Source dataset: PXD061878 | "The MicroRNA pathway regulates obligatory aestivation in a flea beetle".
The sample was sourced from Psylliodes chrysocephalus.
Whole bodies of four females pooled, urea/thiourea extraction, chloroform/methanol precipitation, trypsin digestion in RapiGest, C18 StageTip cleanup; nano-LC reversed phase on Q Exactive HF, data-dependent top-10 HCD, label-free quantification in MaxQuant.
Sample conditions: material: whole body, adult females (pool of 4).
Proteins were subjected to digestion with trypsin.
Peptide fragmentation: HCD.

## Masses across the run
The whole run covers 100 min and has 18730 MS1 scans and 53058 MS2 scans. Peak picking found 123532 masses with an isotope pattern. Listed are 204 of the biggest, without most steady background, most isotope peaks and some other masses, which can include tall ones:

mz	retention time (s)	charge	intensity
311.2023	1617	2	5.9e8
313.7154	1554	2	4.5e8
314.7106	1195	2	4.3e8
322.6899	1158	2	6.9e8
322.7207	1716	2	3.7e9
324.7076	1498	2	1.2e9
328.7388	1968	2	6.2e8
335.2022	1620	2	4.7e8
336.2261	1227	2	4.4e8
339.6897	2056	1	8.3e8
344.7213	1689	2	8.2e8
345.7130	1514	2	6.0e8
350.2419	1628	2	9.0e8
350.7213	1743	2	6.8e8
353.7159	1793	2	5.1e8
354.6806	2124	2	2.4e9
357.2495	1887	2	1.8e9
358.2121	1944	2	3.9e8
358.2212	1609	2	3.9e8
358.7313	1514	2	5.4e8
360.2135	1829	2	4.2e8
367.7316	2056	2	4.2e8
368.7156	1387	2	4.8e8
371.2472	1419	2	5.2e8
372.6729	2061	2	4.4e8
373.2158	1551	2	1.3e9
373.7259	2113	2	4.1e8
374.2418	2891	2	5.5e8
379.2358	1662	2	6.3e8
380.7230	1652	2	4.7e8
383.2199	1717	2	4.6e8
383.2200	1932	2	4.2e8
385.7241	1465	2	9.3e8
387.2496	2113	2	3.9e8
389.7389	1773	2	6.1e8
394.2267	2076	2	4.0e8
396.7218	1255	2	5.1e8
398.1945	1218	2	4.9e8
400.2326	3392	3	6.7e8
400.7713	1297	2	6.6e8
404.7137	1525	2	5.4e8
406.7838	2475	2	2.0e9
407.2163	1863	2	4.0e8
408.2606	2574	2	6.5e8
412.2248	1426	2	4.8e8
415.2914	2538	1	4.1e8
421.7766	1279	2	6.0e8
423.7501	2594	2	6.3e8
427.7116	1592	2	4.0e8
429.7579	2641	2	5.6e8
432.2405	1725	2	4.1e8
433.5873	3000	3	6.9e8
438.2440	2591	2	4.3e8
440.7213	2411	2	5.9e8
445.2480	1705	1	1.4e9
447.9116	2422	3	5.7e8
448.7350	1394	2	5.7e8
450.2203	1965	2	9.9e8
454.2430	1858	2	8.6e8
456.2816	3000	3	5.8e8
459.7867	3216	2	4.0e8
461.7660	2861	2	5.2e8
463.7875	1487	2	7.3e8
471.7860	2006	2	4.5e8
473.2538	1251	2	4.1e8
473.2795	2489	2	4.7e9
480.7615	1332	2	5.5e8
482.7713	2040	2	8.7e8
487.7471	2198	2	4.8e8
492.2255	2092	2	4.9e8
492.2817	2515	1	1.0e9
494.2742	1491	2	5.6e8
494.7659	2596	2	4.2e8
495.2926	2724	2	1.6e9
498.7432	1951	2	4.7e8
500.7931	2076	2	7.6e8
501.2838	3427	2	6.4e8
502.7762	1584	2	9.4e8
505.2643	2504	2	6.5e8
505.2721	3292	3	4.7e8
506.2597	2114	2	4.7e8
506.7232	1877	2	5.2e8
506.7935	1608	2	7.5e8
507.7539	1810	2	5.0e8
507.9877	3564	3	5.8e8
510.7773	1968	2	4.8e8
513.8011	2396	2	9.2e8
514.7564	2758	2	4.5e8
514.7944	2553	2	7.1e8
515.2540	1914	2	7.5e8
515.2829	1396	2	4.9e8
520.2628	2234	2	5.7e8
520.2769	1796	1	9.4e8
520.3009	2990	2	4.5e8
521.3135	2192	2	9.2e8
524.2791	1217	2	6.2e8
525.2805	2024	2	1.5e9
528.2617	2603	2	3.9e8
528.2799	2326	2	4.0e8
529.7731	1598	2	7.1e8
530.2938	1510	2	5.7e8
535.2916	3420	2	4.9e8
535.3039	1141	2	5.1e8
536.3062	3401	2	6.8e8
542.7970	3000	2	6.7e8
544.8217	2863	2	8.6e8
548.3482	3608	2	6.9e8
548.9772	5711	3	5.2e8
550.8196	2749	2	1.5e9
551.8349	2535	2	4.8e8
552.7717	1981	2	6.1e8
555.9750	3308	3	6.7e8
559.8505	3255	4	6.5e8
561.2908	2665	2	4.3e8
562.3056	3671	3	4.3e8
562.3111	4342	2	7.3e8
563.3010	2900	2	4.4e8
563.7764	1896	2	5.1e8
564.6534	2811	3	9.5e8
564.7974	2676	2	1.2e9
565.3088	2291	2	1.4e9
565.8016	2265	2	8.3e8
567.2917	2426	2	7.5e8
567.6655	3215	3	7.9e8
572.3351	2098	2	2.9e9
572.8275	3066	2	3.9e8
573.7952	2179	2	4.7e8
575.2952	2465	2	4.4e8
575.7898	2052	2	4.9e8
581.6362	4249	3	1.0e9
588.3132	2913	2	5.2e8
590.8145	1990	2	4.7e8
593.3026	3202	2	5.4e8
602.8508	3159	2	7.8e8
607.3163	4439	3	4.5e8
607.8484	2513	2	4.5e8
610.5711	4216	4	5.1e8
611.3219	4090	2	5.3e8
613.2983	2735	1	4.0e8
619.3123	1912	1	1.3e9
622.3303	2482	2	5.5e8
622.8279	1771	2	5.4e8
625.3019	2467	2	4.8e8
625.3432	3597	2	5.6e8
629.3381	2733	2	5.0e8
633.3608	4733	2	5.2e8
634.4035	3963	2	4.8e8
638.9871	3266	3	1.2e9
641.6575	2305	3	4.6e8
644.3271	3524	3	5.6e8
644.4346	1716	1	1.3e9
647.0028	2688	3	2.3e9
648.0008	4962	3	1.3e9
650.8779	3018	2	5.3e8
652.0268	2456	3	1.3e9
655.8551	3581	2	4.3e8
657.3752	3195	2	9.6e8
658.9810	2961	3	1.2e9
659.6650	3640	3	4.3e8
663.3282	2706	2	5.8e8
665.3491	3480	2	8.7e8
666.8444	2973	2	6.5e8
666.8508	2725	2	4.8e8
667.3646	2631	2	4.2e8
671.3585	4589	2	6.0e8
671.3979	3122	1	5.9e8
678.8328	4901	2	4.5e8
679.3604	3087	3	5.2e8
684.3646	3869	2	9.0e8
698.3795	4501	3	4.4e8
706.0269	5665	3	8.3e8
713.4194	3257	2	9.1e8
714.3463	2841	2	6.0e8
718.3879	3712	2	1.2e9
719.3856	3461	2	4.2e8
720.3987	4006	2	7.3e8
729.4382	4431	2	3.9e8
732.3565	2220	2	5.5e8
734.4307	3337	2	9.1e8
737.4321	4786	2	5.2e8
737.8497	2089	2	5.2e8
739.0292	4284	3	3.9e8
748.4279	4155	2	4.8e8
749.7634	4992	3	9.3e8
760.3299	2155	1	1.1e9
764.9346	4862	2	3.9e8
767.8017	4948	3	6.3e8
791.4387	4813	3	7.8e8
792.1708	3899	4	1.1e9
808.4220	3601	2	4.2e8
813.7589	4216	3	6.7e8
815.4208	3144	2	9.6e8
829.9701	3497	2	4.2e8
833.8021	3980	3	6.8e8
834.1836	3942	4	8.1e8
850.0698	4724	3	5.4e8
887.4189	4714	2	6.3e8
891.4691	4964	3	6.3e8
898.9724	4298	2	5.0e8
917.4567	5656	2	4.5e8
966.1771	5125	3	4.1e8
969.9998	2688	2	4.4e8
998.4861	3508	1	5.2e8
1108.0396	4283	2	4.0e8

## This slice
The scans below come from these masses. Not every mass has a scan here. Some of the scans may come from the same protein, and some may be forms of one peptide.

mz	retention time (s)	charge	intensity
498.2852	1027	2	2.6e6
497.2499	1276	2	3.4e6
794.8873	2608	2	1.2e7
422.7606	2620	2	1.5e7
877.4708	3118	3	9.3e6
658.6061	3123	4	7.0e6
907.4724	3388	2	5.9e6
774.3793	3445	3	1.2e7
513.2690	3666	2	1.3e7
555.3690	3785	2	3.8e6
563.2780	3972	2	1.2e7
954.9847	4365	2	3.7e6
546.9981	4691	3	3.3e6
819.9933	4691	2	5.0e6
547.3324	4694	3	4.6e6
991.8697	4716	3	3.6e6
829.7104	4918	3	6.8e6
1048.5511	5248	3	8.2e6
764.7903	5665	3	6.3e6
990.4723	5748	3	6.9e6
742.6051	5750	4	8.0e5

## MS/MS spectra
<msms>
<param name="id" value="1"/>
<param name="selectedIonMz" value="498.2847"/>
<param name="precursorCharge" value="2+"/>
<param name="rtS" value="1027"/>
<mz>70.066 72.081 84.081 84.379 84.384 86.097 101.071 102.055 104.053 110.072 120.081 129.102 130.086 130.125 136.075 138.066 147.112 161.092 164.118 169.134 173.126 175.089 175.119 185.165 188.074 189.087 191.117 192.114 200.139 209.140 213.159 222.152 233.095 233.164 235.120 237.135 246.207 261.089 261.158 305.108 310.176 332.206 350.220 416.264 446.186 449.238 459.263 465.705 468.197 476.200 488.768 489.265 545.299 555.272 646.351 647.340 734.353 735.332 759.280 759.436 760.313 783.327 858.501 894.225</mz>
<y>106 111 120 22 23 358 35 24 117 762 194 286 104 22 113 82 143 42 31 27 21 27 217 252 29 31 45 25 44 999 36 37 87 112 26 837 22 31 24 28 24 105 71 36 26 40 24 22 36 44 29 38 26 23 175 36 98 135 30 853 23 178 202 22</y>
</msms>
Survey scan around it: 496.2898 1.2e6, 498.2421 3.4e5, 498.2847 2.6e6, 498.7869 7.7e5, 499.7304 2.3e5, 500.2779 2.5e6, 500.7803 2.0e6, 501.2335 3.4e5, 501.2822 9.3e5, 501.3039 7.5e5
Interpreted peaks: 72.08 immonium V, 86.10 immonium L/I, 101.07 immonium Q, 102.06 immonium E, 110.07 immonium H, 175.12 y1, 185.17 internal VI-CO, 209.14 a2, 213.16 internal VI, 237.14 b2, 332.21 b3-H2O, 350.22 b3, 416.26 y3, 545.30 y4, 646.35 y5, 759.44 y6, 858.50 y7
Peptide call: HVITEIQR
Conf.: 0.99
Not ruled out: none close

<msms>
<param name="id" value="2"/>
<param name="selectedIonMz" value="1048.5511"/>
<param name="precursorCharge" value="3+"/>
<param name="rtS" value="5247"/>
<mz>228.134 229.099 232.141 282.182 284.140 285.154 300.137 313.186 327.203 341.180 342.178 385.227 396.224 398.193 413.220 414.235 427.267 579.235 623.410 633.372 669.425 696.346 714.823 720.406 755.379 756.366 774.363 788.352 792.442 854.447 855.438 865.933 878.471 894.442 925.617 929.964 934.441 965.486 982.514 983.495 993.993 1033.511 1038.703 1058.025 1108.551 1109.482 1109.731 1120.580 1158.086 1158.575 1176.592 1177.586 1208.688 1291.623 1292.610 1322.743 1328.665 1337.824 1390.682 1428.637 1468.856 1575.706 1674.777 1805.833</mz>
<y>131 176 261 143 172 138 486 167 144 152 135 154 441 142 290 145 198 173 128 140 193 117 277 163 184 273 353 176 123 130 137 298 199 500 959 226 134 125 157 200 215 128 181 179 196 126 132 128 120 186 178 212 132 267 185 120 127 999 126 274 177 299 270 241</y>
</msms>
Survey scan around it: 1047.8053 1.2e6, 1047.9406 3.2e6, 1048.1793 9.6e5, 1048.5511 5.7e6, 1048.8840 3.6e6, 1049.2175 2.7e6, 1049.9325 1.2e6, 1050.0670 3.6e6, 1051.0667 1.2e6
Interpreted peaks: 282.18 internal ALP, 300.14 internal PMA, 327.20 b3, 413.22 internal PMAL, 623.41 internal PLVTVI, 714.82 b13(2+), 788.35 b14(2+), 925.62 y9, 1038.70 y10, 1109.73 y11, 1337.82 y13, 1428.64 b13, 1468.86 y14, 1575.71 b14, 1674.78 b15, 1805.83 b16
Peptide call: VNLIGEHTDYNDGFVMPMALPLVTVIVGK at M+1
Conf.: 0.90
Not ruled out: none close

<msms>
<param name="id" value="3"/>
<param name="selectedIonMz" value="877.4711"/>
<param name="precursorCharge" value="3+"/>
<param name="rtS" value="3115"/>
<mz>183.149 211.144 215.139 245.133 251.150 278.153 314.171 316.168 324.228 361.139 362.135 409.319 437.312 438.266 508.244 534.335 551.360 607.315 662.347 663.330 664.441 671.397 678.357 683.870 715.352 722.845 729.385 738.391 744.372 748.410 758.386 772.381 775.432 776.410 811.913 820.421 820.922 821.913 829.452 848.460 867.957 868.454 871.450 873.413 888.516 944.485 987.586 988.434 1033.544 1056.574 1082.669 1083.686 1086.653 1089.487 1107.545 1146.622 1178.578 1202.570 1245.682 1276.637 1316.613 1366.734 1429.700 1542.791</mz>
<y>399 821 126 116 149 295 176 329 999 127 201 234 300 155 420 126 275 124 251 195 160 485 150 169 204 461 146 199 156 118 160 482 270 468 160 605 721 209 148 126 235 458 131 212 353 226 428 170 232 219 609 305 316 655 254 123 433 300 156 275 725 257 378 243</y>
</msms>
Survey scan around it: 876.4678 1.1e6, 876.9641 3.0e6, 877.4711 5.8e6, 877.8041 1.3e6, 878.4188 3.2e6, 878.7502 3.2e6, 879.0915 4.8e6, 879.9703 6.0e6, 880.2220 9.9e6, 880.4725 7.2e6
Interpreted peaks: 251.15 b2, 324.23 internal IPL, 662.35 y6, 722.85 b13(2+), 748.41 a7, 772.38 b14(2+), 775.43 y7, 776.41 b7, 821.91 b15(2+), 871.45 b16(2+), 888.52 y8, 987.59 y9, 1086.65 y10
Peptide call: HLTSSHIPLNDDNVVVLITNSNVK at M+1
Conf.: 0.90
Not ruled out: none close

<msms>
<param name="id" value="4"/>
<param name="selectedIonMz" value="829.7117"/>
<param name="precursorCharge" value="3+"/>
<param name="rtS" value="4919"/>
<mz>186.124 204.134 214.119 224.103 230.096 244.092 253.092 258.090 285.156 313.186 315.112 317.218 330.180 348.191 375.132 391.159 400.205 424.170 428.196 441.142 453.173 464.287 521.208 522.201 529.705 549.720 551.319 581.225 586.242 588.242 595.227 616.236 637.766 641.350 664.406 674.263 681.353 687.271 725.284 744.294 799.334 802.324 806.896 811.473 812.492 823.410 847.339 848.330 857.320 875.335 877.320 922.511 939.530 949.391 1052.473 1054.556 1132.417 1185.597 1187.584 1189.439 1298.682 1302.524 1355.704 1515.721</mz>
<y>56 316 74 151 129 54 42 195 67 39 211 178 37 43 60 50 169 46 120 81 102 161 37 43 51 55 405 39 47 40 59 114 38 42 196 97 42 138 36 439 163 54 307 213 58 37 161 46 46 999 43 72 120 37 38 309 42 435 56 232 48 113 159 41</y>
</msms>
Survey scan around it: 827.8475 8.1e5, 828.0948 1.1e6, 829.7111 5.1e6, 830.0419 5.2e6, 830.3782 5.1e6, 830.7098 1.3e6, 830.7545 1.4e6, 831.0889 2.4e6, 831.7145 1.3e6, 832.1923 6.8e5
Interpreted peaks: 186.12 y2-H2O, 204.13 y2, 230.10 internal PC(cam)-CO, 244.09 internal DQ, 253.09 internal HD, 258.09 internal PC(cam), 315.11 internal PC(cam)G, 317.22 y3, 330.18 internal FIS-H2O, 348.19 internal FIS, 375.13 internal MDQ, 391.16 internal DQF, 428.20 internal PC(cam)GI, 453.17 b4, 464.29 y4, 522.20 internal MDQF, 551.32 y5, 588.24 a5, 595.23 b11(2+), 616.24 b5, 664.41 y6, 674.26 internal PC(cam)GIMD, 687.27 b6, 744.29 b7, 806.90 y14(2+), 811.47 y7, 847.34 a8, 857.32 b8-H2O, 875.34 b8, 922.51 y8-NH3, 939.53 y8, 1054.56 y9, 1132.42 b10, 1185.60 y10, 1189.44 b11, 1298.68 y11, 1302.52 b12, 1355.70 y12, 1515.72 y13
Peptide call: AEHDYAGMPC(cam)GIMDQFISFLGK
Conf.: 0.99
Not ruled out: none close

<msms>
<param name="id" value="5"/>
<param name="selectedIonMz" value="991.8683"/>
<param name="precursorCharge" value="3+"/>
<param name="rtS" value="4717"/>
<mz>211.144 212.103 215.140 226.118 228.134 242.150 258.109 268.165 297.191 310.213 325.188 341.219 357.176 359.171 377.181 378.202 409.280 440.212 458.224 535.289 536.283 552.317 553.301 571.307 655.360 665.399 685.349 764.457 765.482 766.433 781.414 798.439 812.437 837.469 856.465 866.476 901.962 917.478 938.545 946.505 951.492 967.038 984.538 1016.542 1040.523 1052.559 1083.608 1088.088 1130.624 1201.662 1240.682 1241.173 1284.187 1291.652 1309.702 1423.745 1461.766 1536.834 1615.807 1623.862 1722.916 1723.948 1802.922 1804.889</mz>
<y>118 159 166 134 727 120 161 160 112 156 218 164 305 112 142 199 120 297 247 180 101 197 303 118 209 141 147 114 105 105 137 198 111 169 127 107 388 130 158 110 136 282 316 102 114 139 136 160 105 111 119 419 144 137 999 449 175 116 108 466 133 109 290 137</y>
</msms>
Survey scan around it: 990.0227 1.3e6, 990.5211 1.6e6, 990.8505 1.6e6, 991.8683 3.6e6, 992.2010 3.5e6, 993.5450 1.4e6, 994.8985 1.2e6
Interpreted peaks: 211.14 internal PL, 212.10 internal NP, 215.14 internal TL, 228.13 b2, 242.15 internal IAG, 310.21 internal PLV, 325.19 internal NPL, 341.22 internal LNI, 357.18 b3, 440.21 b4-H2O, 458.22 b4, 553.30 b5-H2O, 571.31 b5, 655.36 y11(2+), 685.35 b6, 766.43 y6, 781.41 b7-NH3, 798.44 b7, 812.44 y14(2+), 837.47 y7, 967.04 y17(2+), 984.54 y8, 1052.56 y19(2+), 1083.61 y9, 1088.09 y20(2+), 1201.66 y22(2+), 1309.70 y11, 1423.75 y12, 1536.83 y13, 1623.86 y14, 1722.92 y15
Peptide call: NLETLNIAGNPLVSLNPEVFANNHILR at M+1
Conf.: 0.99
Not ruled out: none close

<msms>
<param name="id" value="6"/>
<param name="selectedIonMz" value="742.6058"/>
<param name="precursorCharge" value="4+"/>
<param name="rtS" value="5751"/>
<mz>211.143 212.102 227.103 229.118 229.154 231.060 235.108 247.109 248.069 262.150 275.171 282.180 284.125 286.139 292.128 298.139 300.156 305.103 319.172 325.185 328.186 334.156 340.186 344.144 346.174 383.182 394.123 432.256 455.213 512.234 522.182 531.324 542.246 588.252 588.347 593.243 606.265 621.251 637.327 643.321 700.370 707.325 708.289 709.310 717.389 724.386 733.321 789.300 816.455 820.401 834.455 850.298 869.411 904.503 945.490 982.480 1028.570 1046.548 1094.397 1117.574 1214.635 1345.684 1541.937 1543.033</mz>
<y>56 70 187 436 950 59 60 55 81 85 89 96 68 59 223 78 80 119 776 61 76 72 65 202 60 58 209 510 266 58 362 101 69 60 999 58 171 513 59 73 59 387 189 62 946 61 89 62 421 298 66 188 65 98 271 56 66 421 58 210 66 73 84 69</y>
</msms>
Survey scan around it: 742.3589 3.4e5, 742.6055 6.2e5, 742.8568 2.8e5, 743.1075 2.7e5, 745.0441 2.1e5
Interpreted peaks: 227.10 internal PE, 229.12 internal LD, 231.06 b2, 248.07 internal SC(cam), 262.15 y2, 286.14 internal VEG, 292.13 internal YQ, 300.16 internal DLA, 319.17 y3, 328.19 internal LVD, 340.19 internal PEL, 394.12 b3, 432.26 y4, 455.21 internal PELD, 522.18 b4, 531.32 y5, 542.25 internal PELDS, 588.35 y6, 621.25 b5, 700.37 y7-NH3, 708.29 b6, 717.39 y7, 816.46 y8, 850.30 b7-H2O, 945.49 y9, 1046.55 y10, 1094.40 b9, 1117.57 y11, 1345.68 y13
Peptide call: DDYQVSC(cam)PELDSLVDLATEVEGVLGSR at M+1
Conf.: 0.99
Not ruled out: none close

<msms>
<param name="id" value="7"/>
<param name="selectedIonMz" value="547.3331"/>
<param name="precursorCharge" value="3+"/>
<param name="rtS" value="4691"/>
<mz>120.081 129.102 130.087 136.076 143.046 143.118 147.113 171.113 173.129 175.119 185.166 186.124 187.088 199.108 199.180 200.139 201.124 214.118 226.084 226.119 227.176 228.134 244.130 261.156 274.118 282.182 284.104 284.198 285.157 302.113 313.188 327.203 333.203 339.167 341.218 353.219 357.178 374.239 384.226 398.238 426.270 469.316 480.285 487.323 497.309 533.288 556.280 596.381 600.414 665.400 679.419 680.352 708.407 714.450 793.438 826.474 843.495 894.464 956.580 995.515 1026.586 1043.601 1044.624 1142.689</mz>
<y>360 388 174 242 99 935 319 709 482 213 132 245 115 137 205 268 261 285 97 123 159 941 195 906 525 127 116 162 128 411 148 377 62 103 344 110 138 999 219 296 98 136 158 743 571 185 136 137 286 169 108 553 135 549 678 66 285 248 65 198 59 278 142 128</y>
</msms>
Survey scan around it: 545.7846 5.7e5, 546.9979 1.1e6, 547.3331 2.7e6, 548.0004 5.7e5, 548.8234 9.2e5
Interpreted peaks: 129.10 y1-H2O, 130.09 y1-NH3, 143.12 a2, 147.11 y1, 171.11 b2, 173.13 internal SL-CO, 186.12 internal NV-CO, 199.18 internal LI-CO, 200.14 internal IN-CO, 201.12 internal SL, 214.12 internal NV, 227.18 internal LI, 228.13 internal IN, 244.13 y2-NH3, 261.16 y2, 284.20 b3, 313.19 internal NVV, 327.20 internal VIN, 339.17 internal LEN-H2O, 341.22 internal NLI, 357.18 internal LEN, 374.24 y3, 398.24 b4, 426.27 internal VINV, 469.32 y4-H2O, 480.29 b5-NH3, 487.32 y4, 497.31 b5, 596.38 b6, 600.41 y5, 665.40 b7-H2O, 714.45 y6, 826.47 y7-NH3, 843.50 y7, 956.58 y8, 1026.59 y9-NH3, 1043.60 y9, 1142.69 y10
Peptide call: AVINVVSLENLIINK at M+1
Conf.: 0.99
Not ruled out: none close

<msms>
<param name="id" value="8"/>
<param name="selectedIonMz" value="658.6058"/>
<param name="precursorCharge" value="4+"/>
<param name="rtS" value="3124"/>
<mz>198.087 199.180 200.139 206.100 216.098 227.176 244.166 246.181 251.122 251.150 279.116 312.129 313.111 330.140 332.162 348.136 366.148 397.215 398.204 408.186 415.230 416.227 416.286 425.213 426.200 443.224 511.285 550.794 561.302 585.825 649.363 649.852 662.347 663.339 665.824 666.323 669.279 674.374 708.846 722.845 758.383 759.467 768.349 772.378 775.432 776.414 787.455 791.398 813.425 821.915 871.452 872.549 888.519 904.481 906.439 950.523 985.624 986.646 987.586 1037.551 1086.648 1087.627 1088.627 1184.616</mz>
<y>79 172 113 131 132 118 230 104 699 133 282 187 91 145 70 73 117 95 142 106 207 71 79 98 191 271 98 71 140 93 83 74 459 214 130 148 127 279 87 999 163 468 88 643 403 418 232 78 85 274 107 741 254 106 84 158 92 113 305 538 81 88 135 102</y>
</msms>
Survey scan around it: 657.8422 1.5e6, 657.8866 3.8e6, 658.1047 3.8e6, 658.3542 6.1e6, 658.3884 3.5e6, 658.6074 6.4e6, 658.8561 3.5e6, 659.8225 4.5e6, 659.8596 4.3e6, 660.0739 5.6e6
Interpreted peaks: 246.18 y2, 251.15 b2, 312.13 internal SSH, 332.16 b6(2+), 425.21 internal SSHI, 550.79 b10(2+), 561.30 y5, 662.35 y6, 665.82 b12(2+), 666.32 b12(2+)+i, 722.85 b13(2+), 772.38 b14(2+), 775.43 y7, 776.41 b7, 813.43 y15-H2O(2+), 821.92 b15(2+), 871.45 b16(2+), 888.52 y8, 987.59 y9, 1086.65 y10
Peptide call: HLTSSHIPLNDDNVVVLITNSNVK at M+2
Conf.: 0.99
Not ruled out: none close

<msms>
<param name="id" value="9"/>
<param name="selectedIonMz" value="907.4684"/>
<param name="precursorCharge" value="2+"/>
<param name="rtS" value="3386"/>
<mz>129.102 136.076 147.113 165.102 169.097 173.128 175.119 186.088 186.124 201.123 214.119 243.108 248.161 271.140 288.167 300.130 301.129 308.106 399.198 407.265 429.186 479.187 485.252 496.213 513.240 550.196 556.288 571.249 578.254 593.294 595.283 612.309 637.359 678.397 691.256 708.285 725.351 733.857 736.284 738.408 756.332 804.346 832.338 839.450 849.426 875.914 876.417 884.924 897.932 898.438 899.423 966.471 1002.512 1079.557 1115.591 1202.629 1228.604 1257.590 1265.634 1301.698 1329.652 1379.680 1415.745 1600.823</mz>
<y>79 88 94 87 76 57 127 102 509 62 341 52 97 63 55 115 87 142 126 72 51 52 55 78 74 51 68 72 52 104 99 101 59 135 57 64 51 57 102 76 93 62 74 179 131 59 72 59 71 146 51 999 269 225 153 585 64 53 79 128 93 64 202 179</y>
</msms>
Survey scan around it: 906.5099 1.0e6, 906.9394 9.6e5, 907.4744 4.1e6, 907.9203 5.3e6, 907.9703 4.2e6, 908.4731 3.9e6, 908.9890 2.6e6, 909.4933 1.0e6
Interpreted peaks: 129.10 y1-H2O, 136.08 immonium Y, 147.11 y1, 173.13 internal SL-CO, 186.09 internal GQ, 186.12 a2, 201.12 internal SL, 214.12 b2, 243.11 internal QN, 271.14 b3, 300.13 internal GQN, 399.20 b4, 407.27 y3, 496.21 b5-NH3, 513.24 b5, 595.28 b6-NH3, 612.31 b6, 637.36 y5, 738.41 y6, 839.45 y7, 1002.51 y8, 1115.59 y9, 1202.63 y10, 1301.70 y11, 1415.75 y12, 1600.82 y14
Peptide call: NVGQNVSLYTTTEFLK
Conf.: 0.99
Not ruled out: none close

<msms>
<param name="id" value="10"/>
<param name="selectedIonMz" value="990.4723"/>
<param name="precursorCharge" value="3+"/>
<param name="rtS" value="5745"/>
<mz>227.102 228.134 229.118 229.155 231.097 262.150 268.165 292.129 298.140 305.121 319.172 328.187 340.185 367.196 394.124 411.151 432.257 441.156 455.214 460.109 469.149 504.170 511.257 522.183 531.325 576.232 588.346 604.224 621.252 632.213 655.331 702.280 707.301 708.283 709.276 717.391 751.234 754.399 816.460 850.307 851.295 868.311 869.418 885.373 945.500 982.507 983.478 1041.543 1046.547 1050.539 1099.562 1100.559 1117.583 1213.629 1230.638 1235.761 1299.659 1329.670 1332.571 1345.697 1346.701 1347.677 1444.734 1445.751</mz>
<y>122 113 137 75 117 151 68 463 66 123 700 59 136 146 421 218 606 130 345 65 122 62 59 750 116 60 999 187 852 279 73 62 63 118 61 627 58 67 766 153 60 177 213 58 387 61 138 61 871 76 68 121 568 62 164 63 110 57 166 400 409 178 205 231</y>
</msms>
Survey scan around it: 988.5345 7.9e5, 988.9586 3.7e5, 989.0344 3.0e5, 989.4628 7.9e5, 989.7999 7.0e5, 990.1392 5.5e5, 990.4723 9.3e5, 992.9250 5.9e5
Interpreted peaks: 227.10 internal PE, 228.13 internal QV, 229.12 internal LD, 231.10 internal TE, 262.15 y2, 292.13 internal YQ, 319.17 y3, 328.19 internal LVD, 340.19 internal PEL, 394.12 b3, 432.26 y4, 455.21 internal PELD, 504.17 b4-H2O, 522.18 b4, 531.33 y5, 588.35 y6, 604.22 b5-NH3, 621.25 b5, 655.33 internal PELDSL, 708.28 b6, 717.39 y7, 816.46 y8, 850.31 b7-H2O, 851.30 b7-NH3, 868.31 b7, 945.50 y9, 1041.54 y20-NH3(2+), 1046.55 y10, 1100.56 y11-NH3, 1117.58 y11, 1345.70 y13, 1346.70 y13+i
Peptide call: DDYQVSC(cam)PELDSLVDLATEVEGVLGSR at M+3
Conf.: 0.99
Not ruled out: none close

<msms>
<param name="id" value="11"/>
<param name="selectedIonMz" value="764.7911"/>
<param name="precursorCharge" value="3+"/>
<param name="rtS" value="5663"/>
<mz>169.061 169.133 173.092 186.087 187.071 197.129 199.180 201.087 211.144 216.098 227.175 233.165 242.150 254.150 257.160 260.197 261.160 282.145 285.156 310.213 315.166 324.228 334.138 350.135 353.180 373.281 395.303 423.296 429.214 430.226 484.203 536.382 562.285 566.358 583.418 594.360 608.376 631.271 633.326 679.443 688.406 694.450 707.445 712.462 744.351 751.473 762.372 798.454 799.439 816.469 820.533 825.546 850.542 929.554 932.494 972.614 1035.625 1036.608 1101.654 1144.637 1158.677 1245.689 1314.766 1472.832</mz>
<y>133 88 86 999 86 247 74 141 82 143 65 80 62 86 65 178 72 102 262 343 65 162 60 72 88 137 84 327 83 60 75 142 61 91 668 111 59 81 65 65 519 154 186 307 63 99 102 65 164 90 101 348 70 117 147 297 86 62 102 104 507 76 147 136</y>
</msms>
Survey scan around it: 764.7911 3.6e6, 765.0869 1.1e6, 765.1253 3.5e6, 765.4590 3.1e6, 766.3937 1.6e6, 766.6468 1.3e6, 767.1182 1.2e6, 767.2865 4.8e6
Interpreted peaks: 169.06 b2-NH3, 169.13 internal VP-CO, 186.09 b2, 187.07 internal GE, 197.13 internal VP, 199.18 internal LL-CO, 211.14 internal PL, 216.10 internal SAG, 227.18 internal LL, 233.17 internal FL-CO, 257.16 a3, 260.20 y2, 261.16 internal FL, 285.16 b3, 310.21 internal PVL, 315.17 internal SAGV, 324.23 internal PLL, 334.14 internal GEF, 373.28 y3, 423.30 internal PVLL, 536.38 internal PVLLI, 583.42 y5, 594.36 b6, 694.45 y6-H2O, 707.45 b7, 712.46 y6, 820.53 b8, 825.55 y7, 972.61 y8, 1035.63 b11, 1101.65 y9, 1158.68 y10, 1314.77 y12, 1472.83 y14
Peptide call: ANVPVLLISAGVGEFLEPLLIK
Conf.: 0.99
Not ruled out: none close
Looks chimeric with: EAVSDFLVALTSQLQPSMLLK, charge 3, m/z 764.08; its peaks: 201.09 b2, 688.41 y6, 762.37 b7, 816.47 y7, 929.55 y8, 1144.64 y10, 1245.69 y11

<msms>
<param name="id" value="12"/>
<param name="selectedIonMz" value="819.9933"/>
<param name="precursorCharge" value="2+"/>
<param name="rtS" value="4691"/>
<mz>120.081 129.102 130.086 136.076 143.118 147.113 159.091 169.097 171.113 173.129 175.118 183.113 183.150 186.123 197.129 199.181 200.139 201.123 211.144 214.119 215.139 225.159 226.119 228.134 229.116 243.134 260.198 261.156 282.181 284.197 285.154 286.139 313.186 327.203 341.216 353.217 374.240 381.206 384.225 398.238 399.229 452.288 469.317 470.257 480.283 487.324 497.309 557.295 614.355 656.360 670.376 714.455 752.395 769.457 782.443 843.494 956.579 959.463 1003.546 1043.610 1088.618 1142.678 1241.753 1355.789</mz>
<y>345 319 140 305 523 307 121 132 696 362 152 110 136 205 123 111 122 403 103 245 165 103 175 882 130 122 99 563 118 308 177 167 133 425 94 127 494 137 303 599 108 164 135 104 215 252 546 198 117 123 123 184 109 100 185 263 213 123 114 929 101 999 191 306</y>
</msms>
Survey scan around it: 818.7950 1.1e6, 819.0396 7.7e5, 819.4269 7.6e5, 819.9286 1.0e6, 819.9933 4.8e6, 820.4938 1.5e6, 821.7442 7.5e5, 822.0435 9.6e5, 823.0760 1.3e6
Interpreted peaks: 129.10 y1-H2O, 130.09 y1-NH3, 143.12 a2, 147.11 y1, 171.11 b2, 173.13 internal SL-CO, 183.11 internal SL-H2O, 186.12 internal NV-CO, 200.14 internal IN-CO, 201.12 internal SL, 214.12 internal NV, 215.14 internal LE-CO, 228.13 internal IN, 243.13 internal LE, 261.16 y2, 284.20 b3, 313.19 internal NVV, 327.20 internal VIN, 341.22 internal NLI, 374.24 y3, 398.24 b4, 469.32 y4-H2O, 480.28 b5-NH3, 487.32 y4, 497.31 b5, 714.46 y6, 843.49 y7, 956.58 y8, 1043.61 y9, 1142.68 y10, 1241.75 y11, 1355.79 y12
Peptide call: AVINVVSLENLIINK
Conf.: 0.99
Not ruled out: none close

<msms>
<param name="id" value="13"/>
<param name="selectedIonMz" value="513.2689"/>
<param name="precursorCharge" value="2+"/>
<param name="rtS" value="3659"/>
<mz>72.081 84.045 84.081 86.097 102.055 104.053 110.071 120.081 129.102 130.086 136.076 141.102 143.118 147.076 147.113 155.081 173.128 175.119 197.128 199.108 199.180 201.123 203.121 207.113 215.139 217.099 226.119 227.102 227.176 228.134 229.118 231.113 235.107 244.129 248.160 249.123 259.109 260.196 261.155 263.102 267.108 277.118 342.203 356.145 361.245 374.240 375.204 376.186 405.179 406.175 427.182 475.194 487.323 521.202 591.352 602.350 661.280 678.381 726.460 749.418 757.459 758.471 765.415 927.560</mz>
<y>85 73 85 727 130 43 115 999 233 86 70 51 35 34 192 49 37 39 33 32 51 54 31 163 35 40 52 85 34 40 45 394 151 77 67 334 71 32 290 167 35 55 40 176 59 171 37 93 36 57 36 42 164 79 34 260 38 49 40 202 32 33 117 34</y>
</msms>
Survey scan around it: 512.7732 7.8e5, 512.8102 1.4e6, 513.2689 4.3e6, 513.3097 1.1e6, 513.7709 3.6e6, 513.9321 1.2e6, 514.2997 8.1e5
Interpreted peaks: 84.05 immonium E-H2O, 84.08 immonium K-NH3, 86.10 immonium L/I, 102.06 a1, 120.08 immonium F, 129.10 y1-H2O, 130.09 y1-NH3, 147.11 y1, 199.18 internal LL-CO, 201.12 internal DL-CO, 227.18 internal LL, 228.13 internal LN, 229.12 internal DL, 235.11 internal FD-CO, 244.13 y2-NH3, 249.12 a2, 259.11 b2-H2O, 261.16 y2, 263.10 internal FD, 277.12 b2, 342.20 internal DLL, 374.24 y3, 376.19 internal FDL, 406.18 b3-H2O, 487.32 y4, 521.20 b4-H2O, 602.35 y5, 749.42 y6
Peptide call: EFFDLLNK
Conf.: 0.99
Not ruled out: none close

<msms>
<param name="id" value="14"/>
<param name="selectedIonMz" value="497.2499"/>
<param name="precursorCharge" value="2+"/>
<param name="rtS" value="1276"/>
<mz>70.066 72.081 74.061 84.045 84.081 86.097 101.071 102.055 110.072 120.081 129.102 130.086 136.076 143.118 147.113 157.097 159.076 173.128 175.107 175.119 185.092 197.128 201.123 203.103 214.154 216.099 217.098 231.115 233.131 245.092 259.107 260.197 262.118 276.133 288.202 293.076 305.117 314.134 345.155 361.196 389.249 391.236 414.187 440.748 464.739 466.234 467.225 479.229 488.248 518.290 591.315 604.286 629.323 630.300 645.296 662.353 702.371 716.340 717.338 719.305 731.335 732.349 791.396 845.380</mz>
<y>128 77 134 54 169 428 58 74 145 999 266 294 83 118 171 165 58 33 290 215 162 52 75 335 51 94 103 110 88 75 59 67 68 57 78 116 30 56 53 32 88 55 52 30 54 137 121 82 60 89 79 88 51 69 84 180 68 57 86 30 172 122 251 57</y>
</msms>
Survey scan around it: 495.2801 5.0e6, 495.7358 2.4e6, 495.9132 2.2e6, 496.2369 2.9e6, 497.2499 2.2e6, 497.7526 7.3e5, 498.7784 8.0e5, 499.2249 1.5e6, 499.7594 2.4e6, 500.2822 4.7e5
Interpreted peaks: 74.06 a1, 84.05 immonium E-H2O, 84.08 immonium K-NH3, 86.10 immonium L/I, 102.06 immonium E, 129.10 y1-H2O, 130.09 y1-NH3, 147.11 y1, 175.11 a2, 185.09 b2-H2O, 203.10 b2, 260.20 y2, 314.13 b3-H2O, 391.24 y3, 488.25 parent-H2O(2+), 591.32 y5, 662.35 y6, 791.40 y7
Peptide call: TTEAAEMLK
Conf.: 0.99
Not ruled out: none close

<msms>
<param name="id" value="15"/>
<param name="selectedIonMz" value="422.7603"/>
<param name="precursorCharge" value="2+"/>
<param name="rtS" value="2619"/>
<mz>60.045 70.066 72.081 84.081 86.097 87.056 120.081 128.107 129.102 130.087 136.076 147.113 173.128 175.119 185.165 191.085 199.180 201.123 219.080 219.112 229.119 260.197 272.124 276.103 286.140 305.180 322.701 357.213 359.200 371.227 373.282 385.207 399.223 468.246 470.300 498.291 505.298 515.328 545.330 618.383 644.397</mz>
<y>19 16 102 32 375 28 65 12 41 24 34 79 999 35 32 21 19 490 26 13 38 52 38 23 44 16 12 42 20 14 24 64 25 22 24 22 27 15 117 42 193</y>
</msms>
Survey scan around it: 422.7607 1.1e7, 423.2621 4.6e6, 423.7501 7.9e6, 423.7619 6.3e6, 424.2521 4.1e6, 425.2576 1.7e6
Interpreted peaks: 60.05 immonium S, 72.08 immonium V, 84.08 immonium K-NH3, 86.10 immonium L/I, 129.10 y1-H2O, 130.09 y1-NH3, 147.11 y1, 185.17 a2, 260.20 y2, 286.14 internal GDI, 357.21 b4, 373.28 y3, 399.22 internal GDIL, 470.30 y4-H2O, 545.33 y5
Peptide call: VISGDILK
Conf.: 0.70
Not ruled out: DLIKDLK (prob. 0.15); something unlisted (prob. 0.15)
The fragments do not clearly separate these candidates.

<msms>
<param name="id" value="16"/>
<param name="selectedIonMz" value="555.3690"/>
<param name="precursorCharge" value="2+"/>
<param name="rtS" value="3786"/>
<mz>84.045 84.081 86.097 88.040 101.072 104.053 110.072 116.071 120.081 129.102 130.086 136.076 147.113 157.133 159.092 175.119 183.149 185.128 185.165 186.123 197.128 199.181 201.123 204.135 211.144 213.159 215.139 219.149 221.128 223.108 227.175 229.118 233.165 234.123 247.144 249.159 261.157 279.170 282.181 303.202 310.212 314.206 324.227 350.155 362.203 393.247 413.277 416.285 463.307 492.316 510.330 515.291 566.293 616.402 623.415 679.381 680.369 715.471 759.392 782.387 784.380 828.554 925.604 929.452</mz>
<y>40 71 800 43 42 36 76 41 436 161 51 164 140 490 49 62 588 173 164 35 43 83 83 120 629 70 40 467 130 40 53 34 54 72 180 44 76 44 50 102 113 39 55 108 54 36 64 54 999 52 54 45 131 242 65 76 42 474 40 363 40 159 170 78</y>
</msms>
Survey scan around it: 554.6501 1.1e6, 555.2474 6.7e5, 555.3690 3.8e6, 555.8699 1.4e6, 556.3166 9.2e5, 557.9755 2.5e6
Interpreted peaks: 84.08 immonium K-NH3, 86.10 immonium L/I, 129.10 y1-H2O, 130.09 y1-NH3, 147.11 y1, 157.13 a2, 183.15 internal LP-CO, 185.13 b2, 185.17 internal LV-CO, 186.12 y2-H2O, 201.12 internal VT, 204.14 y2, 211.14 internal LP, 213.16 internal LV, 282.18 b3, 303.20 y3, 310.21 internal PLV, 314.21 internal LVT, 324.23 internal LPL, 413.28 internal LVTV, 416.29 y4, 463.31 y9(2+), 510.33 internal PLVTV, 616.40 y6, 623.42 internal PLVTVI, 715.47 y7, 828.55 y8, 925.60 y9
Peptide call: ALPLVTVIVGK
Conf.: 0.99
Not ruled out: none close

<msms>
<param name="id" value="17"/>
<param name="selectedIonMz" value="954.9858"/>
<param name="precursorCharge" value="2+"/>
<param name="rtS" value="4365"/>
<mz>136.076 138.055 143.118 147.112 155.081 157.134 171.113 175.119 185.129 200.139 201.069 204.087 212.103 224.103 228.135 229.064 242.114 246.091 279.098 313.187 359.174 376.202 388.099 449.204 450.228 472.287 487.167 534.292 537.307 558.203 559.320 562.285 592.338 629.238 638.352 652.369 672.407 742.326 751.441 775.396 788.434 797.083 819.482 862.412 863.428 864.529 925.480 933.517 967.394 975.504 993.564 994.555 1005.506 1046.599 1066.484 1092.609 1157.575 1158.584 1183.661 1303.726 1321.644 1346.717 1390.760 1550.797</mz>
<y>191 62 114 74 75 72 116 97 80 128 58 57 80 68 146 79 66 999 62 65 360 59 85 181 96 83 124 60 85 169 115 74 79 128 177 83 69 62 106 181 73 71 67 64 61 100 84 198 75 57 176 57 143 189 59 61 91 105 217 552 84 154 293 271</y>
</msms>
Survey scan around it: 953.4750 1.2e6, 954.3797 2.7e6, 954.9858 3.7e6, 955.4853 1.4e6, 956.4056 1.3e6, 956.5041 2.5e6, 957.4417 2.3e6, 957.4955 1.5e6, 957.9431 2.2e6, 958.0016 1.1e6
Interpreted peaks: 136.08 immonium Y, 147.11 y1, 200.14 internal NI-CO, 212.10 internal PN, 228.14 internal NI, 229.06 b2-NH3, 246.09 b2, 359.17 b3, 537.31 y4, 638.35 y5, 652.37 y11(2+), 751.44 y6, 864.53 y7, 993.56 y8, 1092.61 y9, 1303.73 y11, 1390.76 y12, 1550.80 y13
Peptide call: MNIC(cam)SPNVELLTNYLK
Conf.: 0.99
Not ruled out: none close

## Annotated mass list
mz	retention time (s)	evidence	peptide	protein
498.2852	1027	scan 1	HVITEIQR	Galactokinase (A0A9P0GC15)
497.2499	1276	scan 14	TTEAAEMLK	Galactokinase (A0A9P0GC15)
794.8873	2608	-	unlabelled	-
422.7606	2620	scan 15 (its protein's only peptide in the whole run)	VISGDILK (uncertain)	Uncharacterized protein (A0A9P0D2K2), if the peptide is right (rests on one peptide)
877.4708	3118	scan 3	HLTSSHIPLNDDNVVVLITNSNVK at M+1	Galactokinase (A0A9P0GC15)
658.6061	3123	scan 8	HLTSSHIPLNDDNVVVLITNSNVK at M+2	Galactokinase (A0A9P0GC15)
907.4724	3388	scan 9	NVGQNVSLYTTTEFLK	Galactokinase (A0A9P0GC15)
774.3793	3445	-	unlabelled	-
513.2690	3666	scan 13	EFFDLLNK	5'-nucleotidase (A0A9P0CWP1)
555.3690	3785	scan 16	ALPLVTVIVGK	Galactokinase (A0A9P0GC15)
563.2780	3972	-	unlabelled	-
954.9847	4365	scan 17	MNIC(cam)SPNVELLTNYLK	5'-nucleotidase (A0A9P0CWP1)
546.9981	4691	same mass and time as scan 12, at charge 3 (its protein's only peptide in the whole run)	AVINVVSLENLIINK	Toll-like receptor (A0A9P0G7V2) (rests on one peptide)
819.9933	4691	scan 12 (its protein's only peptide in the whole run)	AVINVVSLENLIINK	Toll-like receptor (A0A9P0G7V2) (rests on one peptide)
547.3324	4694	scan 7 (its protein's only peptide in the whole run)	AVINVVSLENLIINK at M+1	Toll-like receptor (A0A9P0G7V2) (rests on one peptide)
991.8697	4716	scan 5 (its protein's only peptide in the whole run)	NLETLNIAGNPLVSLNPEVFANNHILR at M+1	Toll-like receptor (A0A9P0G7V2) (rests on one peptide)
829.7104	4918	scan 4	AEHDYAGMPC(cam)GIMDQFISFLGK	Galactokinase (A0A9P0GC15)
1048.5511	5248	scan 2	VNLIGEHTDYNDGFVMPMALPLVTVIVGK at M+1	Galactokinase (A0A9P0GC15)
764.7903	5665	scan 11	ANVPVLLISAGVGEFLEPLLIK	5'-nucleotidase (A0A9P0CWP1)
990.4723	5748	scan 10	DDYQVSC(cam)PELDSLVDLATEVEGVLGSR at M+3	Galactokinase (A0A9P0GC15)
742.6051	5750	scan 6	DDYQVSC(cam)PELDSLVDLATEVEGVLGSR at M+1	Galactokinase (A0A9P0GC15)

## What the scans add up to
- Scans 1, 2, 3, 4, 6, 8, 9, 10, 14 and 16: 8 peptides of Galactokinase (PSYICH_LOCUS10399, A0A9P0GC15). These scans cover residues 37-65, 67-82, 178-199, 210-233, 286-302 and 322-348 of its 397 residues.
- Scans 5, 7 and 12: 2 peptides of Toll-like receptor (PSYICH_LOCUS4366, A0A9P0G7V2). These scans cover residues 50-64 and 377-403 of its 681 residues.
- Scans 11, 13 and 17: 3 peptides of 5'-nucleotidase (PSYICH_LOCUS7246, A0A9P0CWP1). These scans cover residues 167-212 of its 316 residues.